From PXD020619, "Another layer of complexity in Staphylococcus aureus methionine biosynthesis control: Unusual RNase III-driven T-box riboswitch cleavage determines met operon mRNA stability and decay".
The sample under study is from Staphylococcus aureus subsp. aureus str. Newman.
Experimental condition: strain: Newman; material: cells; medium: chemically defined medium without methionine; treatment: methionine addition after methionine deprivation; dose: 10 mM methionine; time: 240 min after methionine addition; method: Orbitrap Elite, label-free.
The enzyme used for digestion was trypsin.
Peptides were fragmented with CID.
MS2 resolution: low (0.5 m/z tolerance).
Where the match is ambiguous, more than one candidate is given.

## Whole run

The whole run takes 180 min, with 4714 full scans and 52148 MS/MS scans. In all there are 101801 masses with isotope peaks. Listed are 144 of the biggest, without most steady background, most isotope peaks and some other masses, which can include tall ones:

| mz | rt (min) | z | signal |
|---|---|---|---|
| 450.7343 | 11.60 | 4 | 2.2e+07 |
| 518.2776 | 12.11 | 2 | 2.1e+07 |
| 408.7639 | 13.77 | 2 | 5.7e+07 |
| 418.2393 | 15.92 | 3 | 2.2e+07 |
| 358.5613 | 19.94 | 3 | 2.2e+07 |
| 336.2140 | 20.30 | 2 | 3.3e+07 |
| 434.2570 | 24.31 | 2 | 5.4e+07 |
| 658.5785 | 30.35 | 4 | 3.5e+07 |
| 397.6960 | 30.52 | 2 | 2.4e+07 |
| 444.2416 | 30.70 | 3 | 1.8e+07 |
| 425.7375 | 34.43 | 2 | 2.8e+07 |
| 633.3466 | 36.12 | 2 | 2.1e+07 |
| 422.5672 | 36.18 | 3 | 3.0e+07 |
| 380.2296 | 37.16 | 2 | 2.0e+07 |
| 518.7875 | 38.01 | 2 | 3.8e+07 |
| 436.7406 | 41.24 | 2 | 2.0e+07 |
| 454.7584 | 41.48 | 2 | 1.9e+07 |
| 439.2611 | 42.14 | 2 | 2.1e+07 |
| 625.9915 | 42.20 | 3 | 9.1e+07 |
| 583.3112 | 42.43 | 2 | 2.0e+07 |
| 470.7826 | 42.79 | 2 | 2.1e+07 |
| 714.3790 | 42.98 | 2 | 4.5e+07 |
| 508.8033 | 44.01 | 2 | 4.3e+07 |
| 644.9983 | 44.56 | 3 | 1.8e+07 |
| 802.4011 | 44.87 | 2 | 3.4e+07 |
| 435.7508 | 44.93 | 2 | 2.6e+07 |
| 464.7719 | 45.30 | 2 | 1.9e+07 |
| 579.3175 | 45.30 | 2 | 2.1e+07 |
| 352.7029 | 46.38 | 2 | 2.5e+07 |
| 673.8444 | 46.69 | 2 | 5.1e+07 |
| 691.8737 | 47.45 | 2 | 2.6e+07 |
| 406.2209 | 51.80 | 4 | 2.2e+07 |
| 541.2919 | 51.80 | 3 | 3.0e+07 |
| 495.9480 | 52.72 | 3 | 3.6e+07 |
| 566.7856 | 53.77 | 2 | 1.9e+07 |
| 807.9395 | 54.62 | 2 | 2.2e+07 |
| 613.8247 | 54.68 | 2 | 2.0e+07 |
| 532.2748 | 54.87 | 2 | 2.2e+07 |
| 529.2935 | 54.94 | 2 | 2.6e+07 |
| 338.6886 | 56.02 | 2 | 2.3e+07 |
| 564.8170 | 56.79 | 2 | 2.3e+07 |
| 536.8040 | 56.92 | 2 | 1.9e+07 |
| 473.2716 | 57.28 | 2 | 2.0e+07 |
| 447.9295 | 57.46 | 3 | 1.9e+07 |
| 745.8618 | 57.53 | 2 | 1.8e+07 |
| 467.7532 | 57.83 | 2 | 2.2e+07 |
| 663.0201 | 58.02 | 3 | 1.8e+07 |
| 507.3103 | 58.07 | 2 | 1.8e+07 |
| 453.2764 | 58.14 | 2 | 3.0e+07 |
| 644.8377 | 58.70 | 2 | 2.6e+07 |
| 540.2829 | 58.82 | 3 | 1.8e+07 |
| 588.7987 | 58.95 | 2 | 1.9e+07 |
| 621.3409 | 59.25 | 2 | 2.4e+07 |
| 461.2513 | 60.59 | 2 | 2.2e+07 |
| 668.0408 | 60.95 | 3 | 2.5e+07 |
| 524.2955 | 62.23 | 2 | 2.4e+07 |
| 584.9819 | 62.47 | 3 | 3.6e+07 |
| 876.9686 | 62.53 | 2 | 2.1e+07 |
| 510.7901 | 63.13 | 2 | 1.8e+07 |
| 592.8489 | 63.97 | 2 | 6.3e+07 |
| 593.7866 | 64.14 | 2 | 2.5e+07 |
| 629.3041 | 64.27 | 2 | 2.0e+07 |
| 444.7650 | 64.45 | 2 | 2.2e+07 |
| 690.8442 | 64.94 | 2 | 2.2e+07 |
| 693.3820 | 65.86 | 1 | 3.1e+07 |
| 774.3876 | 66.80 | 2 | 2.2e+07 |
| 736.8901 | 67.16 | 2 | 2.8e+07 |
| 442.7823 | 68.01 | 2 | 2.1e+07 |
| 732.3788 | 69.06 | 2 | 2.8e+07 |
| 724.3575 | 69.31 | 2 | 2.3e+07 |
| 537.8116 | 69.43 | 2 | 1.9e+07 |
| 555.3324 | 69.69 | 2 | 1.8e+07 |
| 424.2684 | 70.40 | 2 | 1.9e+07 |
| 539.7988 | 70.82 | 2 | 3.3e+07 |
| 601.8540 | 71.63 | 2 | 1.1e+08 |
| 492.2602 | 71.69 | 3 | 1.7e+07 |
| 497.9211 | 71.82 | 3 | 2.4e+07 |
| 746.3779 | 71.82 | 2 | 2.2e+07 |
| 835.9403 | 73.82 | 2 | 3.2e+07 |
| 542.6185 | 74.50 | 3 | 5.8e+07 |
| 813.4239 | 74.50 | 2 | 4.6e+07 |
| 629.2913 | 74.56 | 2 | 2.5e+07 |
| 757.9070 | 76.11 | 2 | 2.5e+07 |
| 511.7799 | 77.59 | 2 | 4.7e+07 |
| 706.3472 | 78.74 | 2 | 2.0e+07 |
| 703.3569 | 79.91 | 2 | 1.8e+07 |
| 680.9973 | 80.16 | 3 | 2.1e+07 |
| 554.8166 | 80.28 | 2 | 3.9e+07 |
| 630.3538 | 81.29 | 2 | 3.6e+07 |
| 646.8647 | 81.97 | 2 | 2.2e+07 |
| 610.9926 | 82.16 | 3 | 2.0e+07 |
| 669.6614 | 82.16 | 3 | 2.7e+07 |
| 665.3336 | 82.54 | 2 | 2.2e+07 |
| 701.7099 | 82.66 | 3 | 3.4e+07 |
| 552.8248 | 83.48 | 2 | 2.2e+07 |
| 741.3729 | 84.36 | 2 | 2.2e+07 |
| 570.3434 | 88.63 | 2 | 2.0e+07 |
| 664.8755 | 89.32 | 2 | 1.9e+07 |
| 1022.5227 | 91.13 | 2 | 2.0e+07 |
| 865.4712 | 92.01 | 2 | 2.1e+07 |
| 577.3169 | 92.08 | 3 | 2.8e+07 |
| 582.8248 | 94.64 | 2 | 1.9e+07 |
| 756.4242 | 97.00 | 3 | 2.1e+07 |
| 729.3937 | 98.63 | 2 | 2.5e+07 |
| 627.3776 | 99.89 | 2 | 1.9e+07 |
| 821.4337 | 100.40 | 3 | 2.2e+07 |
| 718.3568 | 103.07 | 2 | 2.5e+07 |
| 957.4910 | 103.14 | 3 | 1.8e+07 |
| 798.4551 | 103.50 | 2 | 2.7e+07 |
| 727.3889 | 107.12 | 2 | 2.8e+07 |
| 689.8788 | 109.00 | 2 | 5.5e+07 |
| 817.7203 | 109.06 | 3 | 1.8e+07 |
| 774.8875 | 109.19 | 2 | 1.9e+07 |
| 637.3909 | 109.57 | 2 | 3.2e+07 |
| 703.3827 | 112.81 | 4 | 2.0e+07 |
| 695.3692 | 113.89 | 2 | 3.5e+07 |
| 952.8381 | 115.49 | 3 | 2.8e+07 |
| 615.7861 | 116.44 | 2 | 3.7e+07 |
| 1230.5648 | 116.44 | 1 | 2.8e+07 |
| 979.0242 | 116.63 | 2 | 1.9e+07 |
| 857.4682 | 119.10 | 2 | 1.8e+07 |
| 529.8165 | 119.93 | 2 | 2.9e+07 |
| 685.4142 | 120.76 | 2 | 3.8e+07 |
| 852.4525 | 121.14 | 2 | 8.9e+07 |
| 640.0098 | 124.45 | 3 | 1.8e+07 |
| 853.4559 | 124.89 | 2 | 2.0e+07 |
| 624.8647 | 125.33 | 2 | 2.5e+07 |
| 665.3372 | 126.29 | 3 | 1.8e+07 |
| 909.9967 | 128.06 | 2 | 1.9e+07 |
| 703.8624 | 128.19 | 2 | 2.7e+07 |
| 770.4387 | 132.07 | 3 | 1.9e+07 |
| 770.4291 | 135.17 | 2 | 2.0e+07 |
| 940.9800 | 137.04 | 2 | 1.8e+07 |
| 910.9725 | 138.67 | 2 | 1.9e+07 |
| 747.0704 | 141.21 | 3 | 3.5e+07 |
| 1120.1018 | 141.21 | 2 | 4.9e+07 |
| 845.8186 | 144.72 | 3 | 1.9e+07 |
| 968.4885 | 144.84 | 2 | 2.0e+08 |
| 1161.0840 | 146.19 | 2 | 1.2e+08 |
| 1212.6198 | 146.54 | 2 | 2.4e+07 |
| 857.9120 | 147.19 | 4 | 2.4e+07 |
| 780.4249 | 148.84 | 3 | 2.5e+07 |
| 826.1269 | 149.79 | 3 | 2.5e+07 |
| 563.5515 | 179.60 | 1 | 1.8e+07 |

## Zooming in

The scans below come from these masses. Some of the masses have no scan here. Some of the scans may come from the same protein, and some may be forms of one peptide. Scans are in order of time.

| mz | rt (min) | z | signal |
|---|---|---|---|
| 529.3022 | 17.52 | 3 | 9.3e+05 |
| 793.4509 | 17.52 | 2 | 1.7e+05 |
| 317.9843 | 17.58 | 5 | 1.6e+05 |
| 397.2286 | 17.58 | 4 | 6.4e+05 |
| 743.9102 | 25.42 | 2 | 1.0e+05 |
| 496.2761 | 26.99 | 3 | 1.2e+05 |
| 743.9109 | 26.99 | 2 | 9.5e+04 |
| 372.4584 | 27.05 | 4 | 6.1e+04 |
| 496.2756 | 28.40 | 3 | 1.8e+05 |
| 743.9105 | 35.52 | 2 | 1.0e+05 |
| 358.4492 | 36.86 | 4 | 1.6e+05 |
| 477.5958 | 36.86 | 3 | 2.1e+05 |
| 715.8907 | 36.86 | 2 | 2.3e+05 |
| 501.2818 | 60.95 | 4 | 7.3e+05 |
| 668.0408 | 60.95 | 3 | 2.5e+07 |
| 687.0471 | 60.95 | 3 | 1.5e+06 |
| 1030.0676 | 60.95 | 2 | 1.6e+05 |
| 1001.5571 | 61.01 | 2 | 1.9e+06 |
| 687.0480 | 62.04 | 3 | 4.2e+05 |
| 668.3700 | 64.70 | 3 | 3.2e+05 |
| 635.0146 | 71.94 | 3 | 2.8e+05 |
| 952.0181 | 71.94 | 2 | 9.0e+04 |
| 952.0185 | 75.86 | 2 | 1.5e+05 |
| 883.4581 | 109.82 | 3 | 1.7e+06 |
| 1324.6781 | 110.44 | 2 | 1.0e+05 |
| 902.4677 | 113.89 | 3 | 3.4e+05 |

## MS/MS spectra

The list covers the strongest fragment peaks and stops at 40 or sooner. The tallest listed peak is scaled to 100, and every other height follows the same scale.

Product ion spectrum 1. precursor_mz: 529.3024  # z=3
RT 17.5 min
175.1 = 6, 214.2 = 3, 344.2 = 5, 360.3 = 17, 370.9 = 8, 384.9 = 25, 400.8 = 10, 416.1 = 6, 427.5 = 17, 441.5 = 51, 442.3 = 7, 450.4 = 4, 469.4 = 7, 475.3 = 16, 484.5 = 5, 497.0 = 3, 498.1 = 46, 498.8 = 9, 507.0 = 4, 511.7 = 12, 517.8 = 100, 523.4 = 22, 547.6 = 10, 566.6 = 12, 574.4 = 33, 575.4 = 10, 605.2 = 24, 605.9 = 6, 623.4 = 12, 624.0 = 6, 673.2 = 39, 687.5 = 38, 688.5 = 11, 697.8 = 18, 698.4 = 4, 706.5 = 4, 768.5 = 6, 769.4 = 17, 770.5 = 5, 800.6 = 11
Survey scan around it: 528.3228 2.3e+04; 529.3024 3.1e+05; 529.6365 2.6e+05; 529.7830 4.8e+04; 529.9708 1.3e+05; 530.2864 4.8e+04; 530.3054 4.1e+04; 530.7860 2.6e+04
Ion assignments: 175.1 is y1+, 214.2 is a2+, 344.2 is y6++, 360.3 is y3+, 384.9 is b7-H2O++, 400.8 is y7++, 441.5 is b8-H2O++, 450.4 is b8++, 469.4 is y8++, 475.3 is y4+, 498.1 is y9++, 507.0 is b9++, 523.4 is p-H2O+++, 547.6 is b10-H2O++, 566.6 is y10++, 574.4 is y5+, 575.4 is y5+ isotope, 623.4 is y11++, 673.2 is y12++, 687.5 is y6+, 688.5 is y6+ isotope, 706.5 is b13++, 768.5 is b7-H2O+, 769.4 is b7-NH3+, 770.5 is b7-NH3+ isotope, 800.6 is y7+
Ranking: {"QLVNHGHILVDGKR": 0.99}

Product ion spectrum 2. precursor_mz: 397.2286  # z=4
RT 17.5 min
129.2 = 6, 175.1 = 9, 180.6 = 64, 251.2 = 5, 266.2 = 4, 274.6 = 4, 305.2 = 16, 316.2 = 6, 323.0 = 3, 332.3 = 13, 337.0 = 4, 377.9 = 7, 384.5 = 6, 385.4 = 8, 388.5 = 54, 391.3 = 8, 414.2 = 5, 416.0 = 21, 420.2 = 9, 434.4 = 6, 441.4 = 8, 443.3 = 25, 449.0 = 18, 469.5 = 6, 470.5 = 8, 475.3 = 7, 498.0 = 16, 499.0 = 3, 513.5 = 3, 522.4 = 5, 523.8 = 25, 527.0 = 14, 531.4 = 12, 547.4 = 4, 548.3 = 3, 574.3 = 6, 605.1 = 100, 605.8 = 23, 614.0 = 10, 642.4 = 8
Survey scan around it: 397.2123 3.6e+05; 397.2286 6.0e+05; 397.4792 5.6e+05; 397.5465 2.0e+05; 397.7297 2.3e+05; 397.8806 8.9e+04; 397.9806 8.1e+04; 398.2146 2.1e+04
Same neutral mass as scan 1, at another charge and at about the same time. The peaks in common include scan 1's y1+, y4+ and y8++.
Ion assignments: 175.1 is y1+, 180.6 is y3++, 332.3 is y9+++ or b9-H2O+++, 416.0 is y11+++, 449.0 is y12+++, 469.5 is y8++, 475.3 is y4+, 498.0 is y9++ or b9-H2O++, 605.1 is b11-H2O++, 614.0 is b11++, 642.4 is b12++
Ranking: {"QLVNHGHILVDGKR": 0.99}

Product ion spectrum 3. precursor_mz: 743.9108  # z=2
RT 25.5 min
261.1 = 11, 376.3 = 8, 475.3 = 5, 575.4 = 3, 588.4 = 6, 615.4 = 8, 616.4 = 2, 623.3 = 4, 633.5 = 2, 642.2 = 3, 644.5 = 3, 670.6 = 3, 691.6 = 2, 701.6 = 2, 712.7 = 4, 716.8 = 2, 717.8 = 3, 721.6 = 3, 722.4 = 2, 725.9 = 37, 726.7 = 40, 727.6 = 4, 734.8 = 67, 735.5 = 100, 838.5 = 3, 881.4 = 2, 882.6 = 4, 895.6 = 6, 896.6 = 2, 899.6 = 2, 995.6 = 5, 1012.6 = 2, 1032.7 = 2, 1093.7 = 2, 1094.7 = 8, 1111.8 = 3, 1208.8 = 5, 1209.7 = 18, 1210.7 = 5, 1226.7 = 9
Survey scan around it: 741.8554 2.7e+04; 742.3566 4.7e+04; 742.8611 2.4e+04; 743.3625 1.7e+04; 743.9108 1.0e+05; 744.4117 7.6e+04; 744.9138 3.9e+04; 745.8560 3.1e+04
Ion assignments: -
Ranking: unassigned

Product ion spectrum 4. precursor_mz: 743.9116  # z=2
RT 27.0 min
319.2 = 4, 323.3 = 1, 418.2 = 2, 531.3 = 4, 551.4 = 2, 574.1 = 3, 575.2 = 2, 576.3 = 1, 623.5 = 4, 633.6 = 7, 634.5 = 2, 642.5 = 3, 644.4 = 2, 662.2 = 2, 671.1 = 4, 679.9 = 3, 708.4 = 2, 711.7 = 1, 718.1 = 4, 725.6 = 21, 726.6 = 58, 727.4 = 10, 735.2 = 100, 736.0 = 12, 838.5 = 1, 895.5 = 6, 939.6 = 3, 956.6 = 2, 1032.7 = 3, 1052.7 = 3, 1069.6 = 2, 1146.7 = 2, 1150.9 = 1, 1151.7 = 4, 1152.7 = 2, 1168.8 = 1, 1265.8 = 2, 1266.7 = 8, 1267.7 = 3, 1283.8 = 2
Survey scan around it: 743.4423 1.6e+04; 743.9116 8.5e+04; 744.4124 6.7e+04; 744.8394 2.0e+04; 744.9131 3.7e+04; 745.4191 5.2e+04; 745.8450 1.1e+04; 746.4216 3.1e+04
Ion assignments: 319.2 is y3+, 323.3 is b3-H2O+, 531.3 is y5+, 574.1 is y10++, 623.5 is y11++, 642.5 is b11++, 644.4 is y6+, 679.9 is y12++, 735.2 is p-H2O++, 895.5 is y8+, 939.6 is b8-NH3+, 956.6 is b8+, 1032.7 is y9+, 1052.7 is b9-NH3+, 1069.6 is b9+, 1146.7 is y10+, 1151.7 is b10-NH3+, 1152.7 is b10-NH3+ isotope, 1168.8 is b10+, 1266.7 is b11-NH3+, 1267.7 is b11-NH3+ isotope, 1283.8 is b11+
Ranking: {"QLVNHGH[+57.0215]ILVDGK": 0.90}

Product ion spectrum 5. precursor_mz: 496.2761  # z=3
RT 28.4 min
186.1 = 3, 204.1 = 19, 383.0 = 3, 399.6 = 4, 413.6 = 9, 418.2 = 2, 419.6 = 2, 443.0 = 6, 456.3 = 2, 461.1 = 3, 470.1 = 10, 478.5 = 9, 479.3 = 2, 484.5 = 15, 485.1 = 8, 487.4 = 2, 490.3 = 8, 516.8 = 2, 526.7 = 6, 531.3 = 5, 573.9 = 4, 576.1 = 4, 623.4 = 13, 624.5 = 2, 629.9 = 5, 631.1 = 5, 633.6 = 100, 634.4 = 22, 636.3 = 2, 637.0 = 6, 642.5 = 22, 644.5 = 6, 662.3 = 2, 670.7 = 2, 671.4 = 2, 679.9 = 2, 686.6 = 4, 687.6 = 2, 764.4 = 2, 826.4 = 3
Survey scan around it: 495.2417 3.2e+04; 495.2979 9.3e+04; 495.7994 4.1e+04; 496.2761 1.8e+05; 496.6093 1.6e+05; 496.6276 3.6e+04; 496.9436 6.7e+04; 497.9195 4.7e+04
Ion assignments: 186.1 is y2-H2O+, 204.1 is y2+, 418.2 is y4+, 478.5 is b8++, 516.8 is y9++, 531.3 is y5+, 573.9 is y10++, 623.4 is y11++, 633.6 is b11-H2O++, 642.5 is b11++, 644.5 is y6+, 679.9 is y12++
Ranking: {"QLVNH[+57.0215]GHILVDGK": 0.45, "QLVNHGH[+57.0215]ILVDGK": 0.30}
The doubt is over which residue is modified.

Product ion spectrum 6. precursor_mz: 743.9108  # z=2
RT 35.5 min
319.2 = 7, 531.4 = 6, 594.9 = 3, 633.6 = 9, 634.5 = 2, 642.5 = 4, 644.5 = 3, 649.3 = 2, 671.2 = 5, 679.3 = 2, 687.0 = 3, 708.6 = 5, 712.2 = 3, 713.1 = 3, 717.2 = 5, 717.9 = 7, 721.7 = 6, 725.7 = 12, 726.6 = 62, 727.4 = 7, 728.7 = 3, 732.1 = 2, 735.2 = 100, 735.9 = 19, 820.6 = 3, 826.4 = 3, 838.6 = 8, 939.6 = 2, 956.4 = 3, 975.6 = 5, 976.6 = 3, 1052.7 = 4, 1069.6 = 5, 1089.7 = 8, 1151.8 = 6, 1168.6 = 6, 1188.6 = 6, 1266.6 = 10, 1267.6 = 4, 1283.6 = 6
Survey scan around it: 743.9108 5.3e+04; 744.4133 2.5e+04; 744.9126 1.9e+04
Same precursor as scan 4, but 9 min later. A modification may sit on another residue here, which would move the fragments between the two sites. The peaks in common include that scan's b9+, b10+, y3+, y5+ and y6+.
Ion assignments: 319.2 is y3+, 531.4 is y5+, 594.9 is y11++, 633.6 is b11-H2O++, 644.5 is y6+, 649.3 is b5+, 735.2 is p-H2O++, 820.6 is y8-H2O+, 826.4 is b7-NH3+, 838.6 is y8+, 939.6 is b8-NH3+, 975.6 is y9+, 976.6 is y9+ isotope, 1052.7 is b9-NH3+, 1069.6 is b9+, 1089.7 is y10+, 1151.8 is b10-NH3+, 1168.6 is b10+, 1266.6 is b11-NH3+, 1267.6 is b11-NH3+ isotope
Ranking: {"[+57.0215]-QLVNHGHILVDGK": 0.65}

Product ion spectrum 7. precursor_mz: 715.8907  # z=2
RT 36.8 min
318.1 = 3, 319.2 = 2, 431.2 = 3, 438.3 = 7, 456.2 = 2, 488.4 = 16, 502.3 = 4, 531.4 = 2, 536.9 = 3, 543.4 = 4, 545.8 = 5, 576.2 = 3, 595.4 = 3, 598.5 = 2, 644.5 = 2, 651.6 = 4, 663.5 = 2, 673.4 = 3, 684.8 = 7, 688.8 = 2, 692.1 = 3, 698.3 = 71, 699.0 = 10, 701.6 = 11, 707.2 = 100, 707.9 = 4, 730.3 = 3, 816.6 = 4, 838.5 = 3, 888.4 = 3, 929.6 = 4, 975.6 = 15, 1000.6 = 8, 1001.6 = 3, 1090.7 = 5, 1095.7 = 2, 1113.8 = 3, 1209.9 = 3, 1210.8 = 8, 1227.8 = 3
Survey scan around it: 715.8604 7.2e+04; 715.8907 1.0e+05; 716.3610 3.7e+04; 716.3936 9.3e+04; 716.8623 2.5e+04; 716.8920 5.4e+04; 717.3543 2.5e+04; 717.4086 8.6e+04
Compared with scan 4, the neutral mass is about 56.04 Da lighter. Recurring here: scan 4's y5+ and y6+. Shifted by that mass, divided by the ion's charge: scan 4's b11+ to 1227.8, y10+ to 1090.7, y10++ to 545.8, y11++ to 595.4.
Ion assignments: 438.3 is b4-H2O+, 456.2 is b4+, 488.4 is y9++, 531.4 is y5+, 545.8 is y10++, 576.2 is b5-NH3+, 595.4 is y11++, 644.5 is y6+, 707.2 is p-H2O++, 838.5 is y8+, 975.6 is y9+, 1090.7 is y10+, 1095.7 is b10-NH3+, 1210.8 is b11-NH3+, 1227.8 is b11+
Ranking: {"QLVN[+0.9840]HGHILVDGK": 0.99}

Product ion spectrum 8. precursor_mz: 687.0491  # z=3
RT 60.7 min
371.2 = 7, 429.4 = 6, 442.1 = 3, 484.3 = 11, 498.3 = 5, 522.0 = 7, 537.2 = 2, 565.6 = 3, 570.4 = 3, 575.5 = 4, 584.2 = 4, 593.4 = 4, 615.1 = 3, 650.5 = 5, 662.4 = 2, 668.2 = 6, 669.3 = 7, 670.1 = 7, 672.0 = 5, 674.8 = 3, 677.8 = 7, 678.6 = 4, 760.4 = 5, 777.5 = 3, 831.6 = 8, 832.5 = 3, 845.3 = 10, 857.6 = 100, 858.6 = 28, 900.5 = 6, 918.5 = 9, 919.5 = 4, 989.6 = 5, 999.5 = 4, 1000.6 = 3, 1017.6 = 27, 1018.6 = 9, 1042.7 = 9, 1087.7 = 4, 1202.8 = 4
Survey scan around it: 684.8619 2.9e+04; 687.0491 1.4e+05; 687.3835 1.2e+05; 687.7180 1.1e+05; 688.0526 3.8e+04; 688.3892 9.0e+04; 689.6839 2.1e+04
Ion assignments: 371.2 is b3+, 429.4 is y8++, 484.3 is b4+, 522.0 is y9++, 575.5 is y5+, 615.1 is y11++, 760.4 is y7+, 831.6 is b7+, 832.5 is b7+ isotope, 845.3 is y15++, 857.6 is y8+, 858.6 is y8+ isotope, 900.5 is b8-H2O+, 918.5 is b8+, 919.5 is b8+ isotope, 999.5 is b9-H2O+, 1000.6 is b9-H2O+ isotope, 1017.6 is b9+, 1018.6 is b9+ isotope, 1042.7 is y9+, 1202.8 is b10+
Ranking: {"RVDIPSYSVK[+57.0215]PGQTISVR": 0.90}

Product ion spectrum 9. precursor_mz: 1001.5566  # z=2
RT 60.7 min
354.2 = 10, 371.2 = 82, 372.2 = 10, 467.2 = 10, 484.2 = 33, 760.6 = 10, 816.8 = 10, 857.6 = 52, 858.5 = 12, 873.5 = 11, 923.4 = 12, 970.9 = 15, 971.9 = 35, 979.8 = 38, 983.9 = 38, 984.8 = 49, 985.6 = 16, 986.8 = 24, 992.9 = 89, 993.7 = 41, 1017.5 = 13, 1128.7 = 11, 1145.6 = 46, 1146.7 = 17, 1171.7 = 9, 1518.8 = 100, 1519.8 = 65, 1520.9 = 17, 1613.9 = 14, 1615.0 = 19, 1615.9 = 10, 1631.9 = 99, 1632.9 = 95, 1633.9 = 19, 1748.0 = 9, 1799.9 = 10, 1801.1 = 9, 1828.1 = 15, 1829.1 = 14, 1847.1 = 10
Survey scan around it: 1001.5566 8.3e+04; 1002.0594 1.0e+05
Relative to scan 8, the neutral mass is about 57.03 Da lighter. The peaks in common include that scan's b3+, b4+, b9+, y7+ and y8+. Moved by the same mass, divided by the ion's charge: that scan's b10+ to 1145.6, y9+ to 985.6, y15++ to 816.8.
Ion assignments: 354.2 is b3-NH3+, 371.2 is b3+, 372.2 is b3+ isotope, 467.2 is b4-NH3+, 484.2 is b4+, 760.6 is y7+, 816.8 is y15++, 857.6 is y8+, 858.5 is y8+ isotope, 923.4 is y17++, 985.6 is y9+, 992.9 is p-H2O++, 1017.5 is b9+, 1128.7 is b10-NH3+, 1145.6 is b10+, 1146.7 is b10+ isotope, 1171.7 is y11+, 1518.8 is y14+, 1519.8 is y14+ isotope, 1613.9 is y15-H2O+ or a15+, 1631.9 is y15+, 1632.9 is y15+ isotope, 1828.1 is b17+, 1829.1 is b17+ isotope
Ranking: {"RVDIPSYSVKPGQTISVR": 0.99}

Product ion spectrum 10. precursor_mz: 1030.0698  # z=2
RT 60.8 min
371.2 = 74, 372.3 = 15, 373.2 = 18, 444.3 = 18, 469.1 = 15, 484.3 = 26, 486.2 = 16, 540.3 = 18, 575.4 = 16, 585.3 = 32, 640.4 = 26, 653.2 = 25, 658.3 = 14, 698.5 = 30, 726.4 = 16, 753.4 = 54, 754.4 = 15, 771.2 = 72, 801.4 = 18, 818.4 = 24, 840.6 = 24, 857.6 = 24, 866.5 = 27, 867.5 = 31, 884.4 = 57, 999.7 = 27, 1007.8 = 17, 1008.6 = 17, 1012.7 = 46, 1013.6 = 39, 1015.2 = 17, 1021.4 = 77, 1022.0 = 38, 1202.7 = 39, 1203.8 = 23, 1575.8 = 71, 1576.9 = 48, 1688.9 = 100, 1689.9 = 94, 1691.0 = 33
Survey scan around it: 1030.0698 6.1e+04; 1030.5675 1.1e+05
Ion assignments: 371.2 is b3+, 372.3 is b3+ isotope, 484.3 is b4+, 575.4 is y5+, 640.4 is a6+, 857.6 is y8+, 1021.4 is p-H2O++, 1022.0 is p-NH3++, 1202.7 is b10+, 1203.8 is b10+ isotope, 1575.8 is y14+, 1576.9 is y14+ isotope, 1688.9 is y15+, 1689.9 is y15+ isotope
Ranking: {"RVDIPSYSVK[+57.0215]PGQTISVR": 0.40}

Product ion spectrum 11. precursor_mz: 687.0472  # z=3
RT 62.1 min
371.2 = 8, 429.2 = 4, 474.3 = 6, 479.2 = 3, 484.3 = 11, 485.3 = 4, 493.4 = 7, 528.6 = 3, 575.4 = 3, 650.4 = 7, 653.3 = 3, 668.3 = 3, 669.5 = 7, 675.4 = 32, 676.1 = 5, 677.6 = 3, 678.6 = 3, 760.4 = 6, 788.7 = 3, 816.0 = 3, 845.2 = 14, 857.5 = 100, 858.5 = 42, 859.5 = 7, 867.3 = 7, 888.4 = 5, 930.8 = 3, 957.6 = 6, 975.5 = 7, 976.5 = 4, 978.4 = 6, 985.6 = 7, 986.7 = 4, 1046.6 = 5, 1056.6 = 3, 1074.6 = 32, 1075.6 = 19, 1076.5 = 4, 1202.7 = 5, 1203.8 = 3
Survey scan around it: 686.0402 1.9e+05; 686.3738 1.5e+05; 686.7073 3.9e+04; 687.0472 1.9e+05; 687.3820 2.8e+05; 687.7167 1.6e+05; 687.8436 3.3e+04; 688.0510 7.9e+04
Ion assignments: -
Ranking: unidentified

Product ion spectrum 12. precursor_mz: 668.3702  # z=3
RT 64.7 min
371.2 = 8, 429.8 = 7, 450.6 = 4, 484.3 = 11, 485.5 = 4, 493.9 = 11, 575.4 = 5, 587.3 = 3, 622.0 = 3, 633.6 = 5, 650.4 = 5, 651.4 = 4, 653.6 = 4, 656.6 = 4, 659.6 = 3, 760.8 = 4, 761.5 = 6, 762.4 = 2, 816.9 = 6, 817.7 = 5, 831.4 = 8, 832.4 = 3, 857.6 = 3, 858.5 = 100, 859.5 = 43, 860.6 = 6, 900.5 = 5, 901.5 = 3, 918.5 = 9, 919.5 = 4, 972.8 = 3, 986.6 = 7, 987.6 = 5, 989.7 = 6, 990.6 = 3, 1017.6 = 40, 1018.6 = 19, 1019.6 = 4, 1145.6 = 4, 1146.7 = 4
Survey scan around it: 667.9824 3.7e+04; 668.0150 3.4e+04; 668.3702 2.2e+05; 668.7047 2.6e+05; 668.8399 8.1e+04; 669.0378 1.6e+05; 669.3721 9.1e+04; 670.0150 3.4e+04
Relative to scan 9, this peptide measures about 0.99 Da heavier. The peaks in common include that scan's b3+, b4+, b9+, b10+ and y15++.
Ion assignments: 371.2 is b3+, 429.8 is y8++, 484.3 is b4+, 485.5 is b4+ isotope, 493.9 is y9++, 575.4 is y5+, 622.0 is b11++, 761.5 is y7+, 762.4 is y7+ isotope, 816.9 is y15++, 831.4 is b7+, 832.4 is b7+ isotope, 858.5 is y8+, 859.5 is y8+ isotope, 900.5 is b8-H2O+, 918.5 is b8+, 919.5 is b8+ isotope, 986.6 is y9+, 987.6 is y9+ isotope, 1017.6 is b9+, 1018.6 is b9+ isotope, 1145.6 is b10+, 1146.7 is b10+ isotope
Ranking: {"RVDIPSYSVKPGQ[+0.9840]TISVR": 0.98}

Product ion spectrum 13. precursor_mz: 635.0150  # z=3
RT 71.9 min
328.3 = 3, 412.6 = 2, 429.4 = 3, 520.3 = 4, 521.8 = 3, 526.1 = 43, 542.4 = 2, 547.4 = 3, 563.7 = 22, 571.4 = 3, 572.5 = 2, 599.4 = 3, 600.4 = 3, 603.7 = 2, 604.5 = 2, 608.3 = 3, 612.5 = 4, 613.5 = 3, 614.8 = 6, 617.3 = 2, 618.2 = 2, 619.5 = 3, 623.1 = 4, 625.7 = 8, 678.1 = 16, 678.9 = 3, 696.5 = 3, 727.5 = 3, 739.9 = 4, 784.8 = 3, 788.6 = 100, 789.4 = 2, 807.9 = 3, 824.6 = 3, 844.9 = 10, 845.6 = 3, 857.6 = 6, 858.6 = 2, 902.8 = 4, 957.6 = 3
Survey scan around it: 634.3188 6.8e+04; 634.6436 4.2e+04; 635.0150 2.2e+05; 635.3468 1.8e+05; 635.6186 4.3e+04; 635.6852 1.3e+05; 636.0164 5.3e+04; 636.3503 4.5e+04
Relative to scan 8, this peptide measures about 156.10 Da lighter. Recurring here: that scan's y8++, y9++ and y15++. Shifted by that mass: scan 8's b4+ to 328.3 (b3+ here).
Ion assignments: 328.3 is b3+, 429.4 is y8++, 521.8 is y9++, 526.1 is y14+++, 571.4 is y10++, 696.5 is y12++, 739.9 is y13++, 788.6 is y14++, 844.9 is y15++
Ranking: {"VDIPSYSVK[+57.0215]PGQTISVR": 0.90}

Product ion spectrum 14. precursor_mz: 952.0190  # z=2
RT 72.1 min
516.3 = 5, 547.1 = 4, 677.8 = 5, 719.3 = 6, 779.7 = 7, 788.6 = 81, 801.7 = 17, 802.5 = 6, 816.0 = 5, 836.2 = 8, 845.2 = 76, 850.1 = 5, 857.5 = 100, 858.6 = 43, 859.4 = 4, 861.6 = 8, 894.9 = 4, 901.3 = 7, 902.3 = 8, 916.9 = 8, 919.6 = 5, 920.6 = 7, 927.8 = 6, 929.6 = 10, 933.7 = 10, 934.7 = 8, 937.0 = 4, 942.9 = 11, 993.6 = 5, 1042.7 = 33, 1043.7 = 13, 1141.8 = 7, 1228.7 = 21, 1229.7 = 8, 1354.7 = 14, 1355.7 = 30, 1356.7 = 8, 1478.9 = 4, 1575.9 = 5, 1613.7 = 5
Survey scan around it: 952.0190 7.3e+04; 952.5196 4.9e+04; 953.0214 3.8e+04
Relative to scan 8, this peptide measures about 156.10 Da lighter. Shared peaks include that scan's y8+, y9+ and y15++. Moved by the same mass: scan 8's b9+ to 861.6 (b8+ here).
Ion assignments: 788.6 is y14++, 845.2 is y15++, 857.5 is y8+, 858.6 is y8+ isotope, 861.6 is b8+, 902.3 is y16++, 942.9 is p-H2O++, 1042.7 is y9+, 1043.7 is y9+ isotope, 1141.8 is y10+, 1228.7 is y11+, 1229.7 is y11+ isotope, 1478.9 is y13+, 1575.9 is y14+
Ranking: {"VDIPSYSVK[+57.0215]PGQTISVR": 0.90}

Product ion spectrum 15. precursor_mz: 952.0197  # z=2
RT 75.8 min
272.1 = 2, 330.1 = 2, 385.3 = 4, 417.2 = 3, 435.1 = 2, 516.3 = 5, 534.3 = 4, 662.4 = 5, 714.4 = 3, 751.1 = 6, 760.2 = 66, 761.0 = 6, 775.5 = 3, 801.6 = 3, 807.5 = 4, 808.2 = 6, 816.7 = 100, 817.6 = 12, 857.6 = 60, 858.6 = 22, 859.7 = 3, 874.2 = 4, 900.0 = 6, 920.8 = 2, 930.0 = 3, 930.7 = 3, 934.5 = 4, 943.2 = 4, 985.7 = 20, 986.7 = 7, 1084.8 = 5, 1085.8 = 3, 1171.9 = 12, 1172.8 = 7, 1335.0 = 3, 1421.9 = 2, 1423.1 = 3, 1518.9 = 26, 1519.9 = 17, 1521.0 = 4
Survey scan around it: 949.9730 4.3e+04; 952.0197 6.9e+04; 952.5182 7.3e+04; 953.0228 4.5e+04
Against scan 9, this peptide measures about 99.07 Da lighter. Recurring here: that scan's y8+, y9+, y11+, y14+ and y15++. Moved by the same mass, divided by the ion's charge: scan 9's b3+ to 272.1 (b2+ here), b4+ to 385.3 (b3+ here), y17++ to 874.2 (y16++ here).
Ion assignments: 272.1 is b2+, 385.3 is b3+, 714.4 is b6-H2O+, 751.1 is y14-H2O++, 760.2 is y14++, 816.7 is y15++, 857.6 is y8+, 858.6 is y8+ isotope, 874.2 is y16++, 943.2 is p-H2O++, 985.7 is y9+, 986.7 is y9+ isotope, 1084.8 is y10+, 1085.8 is y10+ isotope, 1171.9 is y11+, 1172.8 is y11+ isotope, 1421.9 is y13+, 1518.9 is y14+, 1519.9 is y14+ isotope
Ranking: {"[+57.0215]-VDIPSYSVKPGQTISVR": 0.75, "VD[+57.0215]IPSYSVKPGQTISVR": 0.05}
The doubt is over which residue is modified.

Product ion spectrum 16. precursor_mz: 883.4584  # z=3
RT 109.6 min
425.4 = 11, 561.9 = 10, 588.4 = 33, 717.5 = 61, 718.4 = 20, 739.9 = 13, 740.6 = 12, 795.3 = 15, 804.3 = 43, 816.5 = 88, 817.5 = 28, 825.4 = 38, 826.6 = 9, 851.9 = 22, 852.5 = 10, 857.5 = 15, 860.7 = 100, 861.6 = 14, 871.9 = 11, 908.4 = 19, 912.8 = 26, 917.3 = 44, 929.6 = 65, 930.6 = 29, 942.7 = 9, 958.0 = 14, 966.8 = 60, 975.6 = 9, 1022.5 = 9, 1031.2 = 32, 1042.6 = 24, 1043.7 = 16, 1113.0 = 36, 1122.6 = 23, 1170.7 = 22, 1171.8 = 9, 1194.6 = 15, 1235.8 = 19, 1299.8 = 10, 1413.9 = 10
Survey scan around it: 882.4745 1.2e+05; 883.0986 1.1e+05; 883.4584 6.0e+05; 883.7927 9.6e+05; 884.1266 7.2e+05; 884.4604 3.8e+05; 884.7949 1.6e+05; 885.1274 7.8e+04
Ion assignments: 425.4 is y3+, 561.9 is b10++, 588.4 is y4+, 717.5 is y5+, 718.4 is y5+ isotope, 739.9 is b13++, 804.3 is b14++, 816.5 is y6+, 817.5 is y6+ isotope, 825.4 is b7+, 826.6 is b7+ isotope, 860.7 is b15++, 912.8 is y15++, 917.3 is b16++, 929.6 is y7+, 930.6 is y7+ isotope, 966.8 is b17++, 975.6 is b9-H2O+, 1031.2 is b18++, 1042.6 is y8+, 1043.7 is y8+ isotope, 1113.0 is b19++, 1122.6 is b10+, 1170.7 is y9+, 1171.8 is y9+ isotope, 1194.6 is b20++, 1235.8 is b11+, 1299.8 is y10+, 1413.9 is y11+
Ranking: {"LPERSELPAEINEQLIVEYYSR": 0.99}

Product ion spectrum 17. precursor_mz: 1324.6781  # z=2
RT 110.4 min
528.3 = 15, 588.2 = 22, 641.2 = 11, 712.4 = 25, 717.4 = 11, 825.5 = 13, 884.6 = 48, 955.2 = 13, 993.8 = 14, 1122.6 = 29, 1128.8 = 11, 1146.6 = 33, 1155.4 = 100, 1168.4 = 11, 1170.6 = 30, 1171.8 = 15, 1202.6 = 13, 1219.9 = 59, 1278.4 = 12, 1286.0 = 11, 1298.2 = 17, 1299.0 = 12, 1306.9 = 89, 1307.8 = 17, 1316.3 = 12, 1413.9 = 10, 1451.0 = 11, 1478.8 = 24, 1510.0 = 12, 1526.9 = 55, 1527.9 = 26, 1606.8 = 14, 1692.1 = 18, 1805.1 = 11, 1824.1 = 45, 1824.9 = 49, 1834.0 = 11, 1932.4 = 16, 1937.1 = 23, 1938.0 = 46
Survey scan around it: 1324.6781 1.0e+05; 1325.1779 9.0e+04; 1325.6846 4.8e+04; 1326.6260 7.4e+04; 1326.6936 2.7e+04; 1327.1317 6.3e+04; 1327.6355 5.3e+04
Same neutral mass as scan 16, at another charge. Shared peaks include scan 16's b7+, b10+, y4+, y5+, y9+ and y11+.
Ion assignments: 588.2 is y4+, 712.4 is b6+, 717.4 is y5+, 825.5 is b7+, 993.8 is b9+, 1122.6 is b10+, 1155.4 is y19++, 1170.6 is y9+, 1171.8 is y9+ isotope, 1219.9 is y20++, 1413.9 is y11+, 1478.8 is b13+, 1526.9 is y12+, 1527.9 is y12+ isotope, 1606.8 is b14+, 1692.1 is a15+, 1824.1 is y15+, 1824.9 is y15+ isotope, 1932.4 is b17+, 1937.1 is y16+
Ranking: {"LPERSELPAEINEQLIVEYYSR": 0.99}

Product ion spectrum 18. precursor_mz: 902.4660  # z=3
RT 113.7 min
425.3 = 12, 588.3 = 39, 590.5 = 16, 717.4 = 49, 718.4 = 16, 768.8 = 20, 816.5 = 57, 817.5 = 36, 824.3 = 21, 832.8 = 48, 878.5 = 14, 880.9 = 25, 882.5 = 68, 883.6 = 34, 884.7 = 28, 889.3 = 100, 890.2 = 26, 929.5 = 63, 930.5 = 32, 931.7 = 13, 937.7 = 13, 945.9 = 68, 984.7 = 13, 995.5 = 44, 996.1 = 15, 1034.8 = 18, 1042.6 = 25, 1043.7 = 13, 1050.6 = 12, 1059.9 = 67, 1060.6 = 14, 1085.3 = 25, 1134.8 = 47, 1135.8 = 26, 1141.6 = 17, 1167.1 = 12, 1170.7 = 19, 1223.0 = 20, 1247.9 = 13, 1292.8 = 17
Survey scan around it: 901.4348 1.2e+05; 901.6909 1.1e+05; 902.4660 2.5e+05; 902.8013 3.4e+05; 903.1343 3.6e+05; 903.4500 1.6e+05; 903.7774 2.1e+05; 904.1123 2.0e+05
Ion assignments: 425.3 is y3+, 588.3 is y4+, 590.5 is b10++, 717.4 is y5+, 718.4 is y5+ isotope, 768.8 is b13++, 816.5 is y6+, 817.5 is y6+ isotope, 832.8 is b14++, 882.5 is b7+, 883.6 is b7+ isotope, 889.3 is b15++, 929.5 is y7+, 930.5 is y7+ isotope, 945.9 is b16++, 995.5 is b17++, 1042.6 is y8+, 1043.7 is y8+ isotope, 1050.6 is b9+, 1059.9 is b18++, 1170.7 is y9+, 1223.0 is b20++, 1292.8 is b11+
Ranking: {"[+57.0215]-LPERSELPAEINEQLIVEYYSR": 0.30, "LPERSE[+57.0215]LPAEINEQLIVEYYSR": 0.20, "LPE[+57.0215]RSELPAEINEQLIVEYYSR": 0.20}
The doubt is over which residue is modified.

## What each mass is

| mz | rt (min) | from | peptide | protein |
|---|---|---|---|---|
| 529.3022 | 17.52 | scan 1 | QLVNHGHILVDGKR | rpsD |
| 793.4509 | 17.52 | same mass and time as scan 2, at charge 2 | QLVNHGHILVDGKR | rpsD |
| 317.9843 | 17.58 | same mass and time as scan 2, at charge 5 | QLVNHGHILVDGKR | rpsD |
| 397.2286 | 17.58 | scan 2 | QLVNHGHILVDGKR | rpsD |
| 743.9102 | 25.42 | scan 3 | unknown | - |
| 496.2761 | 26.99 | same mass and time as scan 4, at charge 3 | QLVNHGH[+57.0215]ILVDGK | rpsD |
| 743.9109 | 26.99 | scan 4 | QLVNHGH[+57.0215]ILVDGK | rpsD |
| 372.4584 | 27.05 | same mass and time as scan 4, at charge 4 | QLVNHGH[+57.0215]ILVDGK | rpsD |
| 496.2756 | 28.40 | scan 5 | QLVNH[+57.0215]GHILVDGK (only a guess) | rpsD, if the peptide is right |
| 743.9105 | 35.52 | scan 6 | [+57.0215]-QLVNHGHILVDGK (uncertain) | rpsD, if the peptide is right |
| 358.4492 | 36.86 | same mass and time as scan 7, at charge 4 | QLVN[+0.9840]HGHILVDGK | rpsD |
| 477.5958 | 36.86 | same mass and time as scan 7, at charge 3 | QLVN[+0.9840]HGHILVDGK | rpsD |
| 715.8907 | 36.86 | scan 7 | QLVN[+0.9840]HGHILVDGK | rpsD |
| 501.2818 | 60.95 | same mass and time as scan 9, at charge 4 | RVDIPSYSVKPGQTISVR | rpsD |
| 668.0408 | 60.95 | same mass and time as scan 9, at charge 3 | RVDIPSYSVKPGQTISVR | rpsD |
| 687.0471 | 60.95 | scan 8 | RVDIPSYSVK[+57.0215]PGQTISVR | rpsD |
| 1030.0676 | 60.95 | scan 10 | RVDIPSYSVK[+57.0215]PGQTISVR (only a guess) | rpsD, if the peptide is right |
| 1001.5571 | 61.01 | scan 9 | RVDIPSYSVKPGQTISVR | rpsD |
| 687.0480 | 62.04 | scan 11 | unknown | - |
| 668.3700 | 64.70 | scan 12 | RVDIPSYSVKPGQ[+0.9840]TISVR | rpsD |
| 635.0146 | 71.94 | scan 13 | VDIPSYSVK[+57.0215]PGQTISVR | rpsD |
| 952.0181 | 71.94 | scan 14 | VDIPSYSVK[+57.0215]PGQTISVR | rpsD |
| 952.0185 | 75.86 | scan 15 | [+57.0215]-VDIPSYSVKPGQTISVR (uncertain) | rpsD, if the peptide is right |
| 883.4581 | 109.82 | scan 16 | LPERSELPAEINEQLIVEYYSR | rpsD |
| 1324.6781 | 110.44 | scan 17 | LPERSELPAEINEQLIVEYYSR | rpsD |
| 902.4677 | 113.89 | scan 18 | [+57.0215]-LPERSELPAEINEQLIVEYYSR (only a guess) | rpsD, if the peptide is right |

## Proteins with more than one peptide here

- Scans 1, 2, 4, 7, 8, 9, 12, 13, 14, 16 and 17: 5 peptides of Small ribosomal subunit protein uS4 (rpsD, A6QHQ3). These scans cover residues 112-142 and 179-200 of its 200 residues. Scans 5, 6, 10, 15 and 18 may belong here too.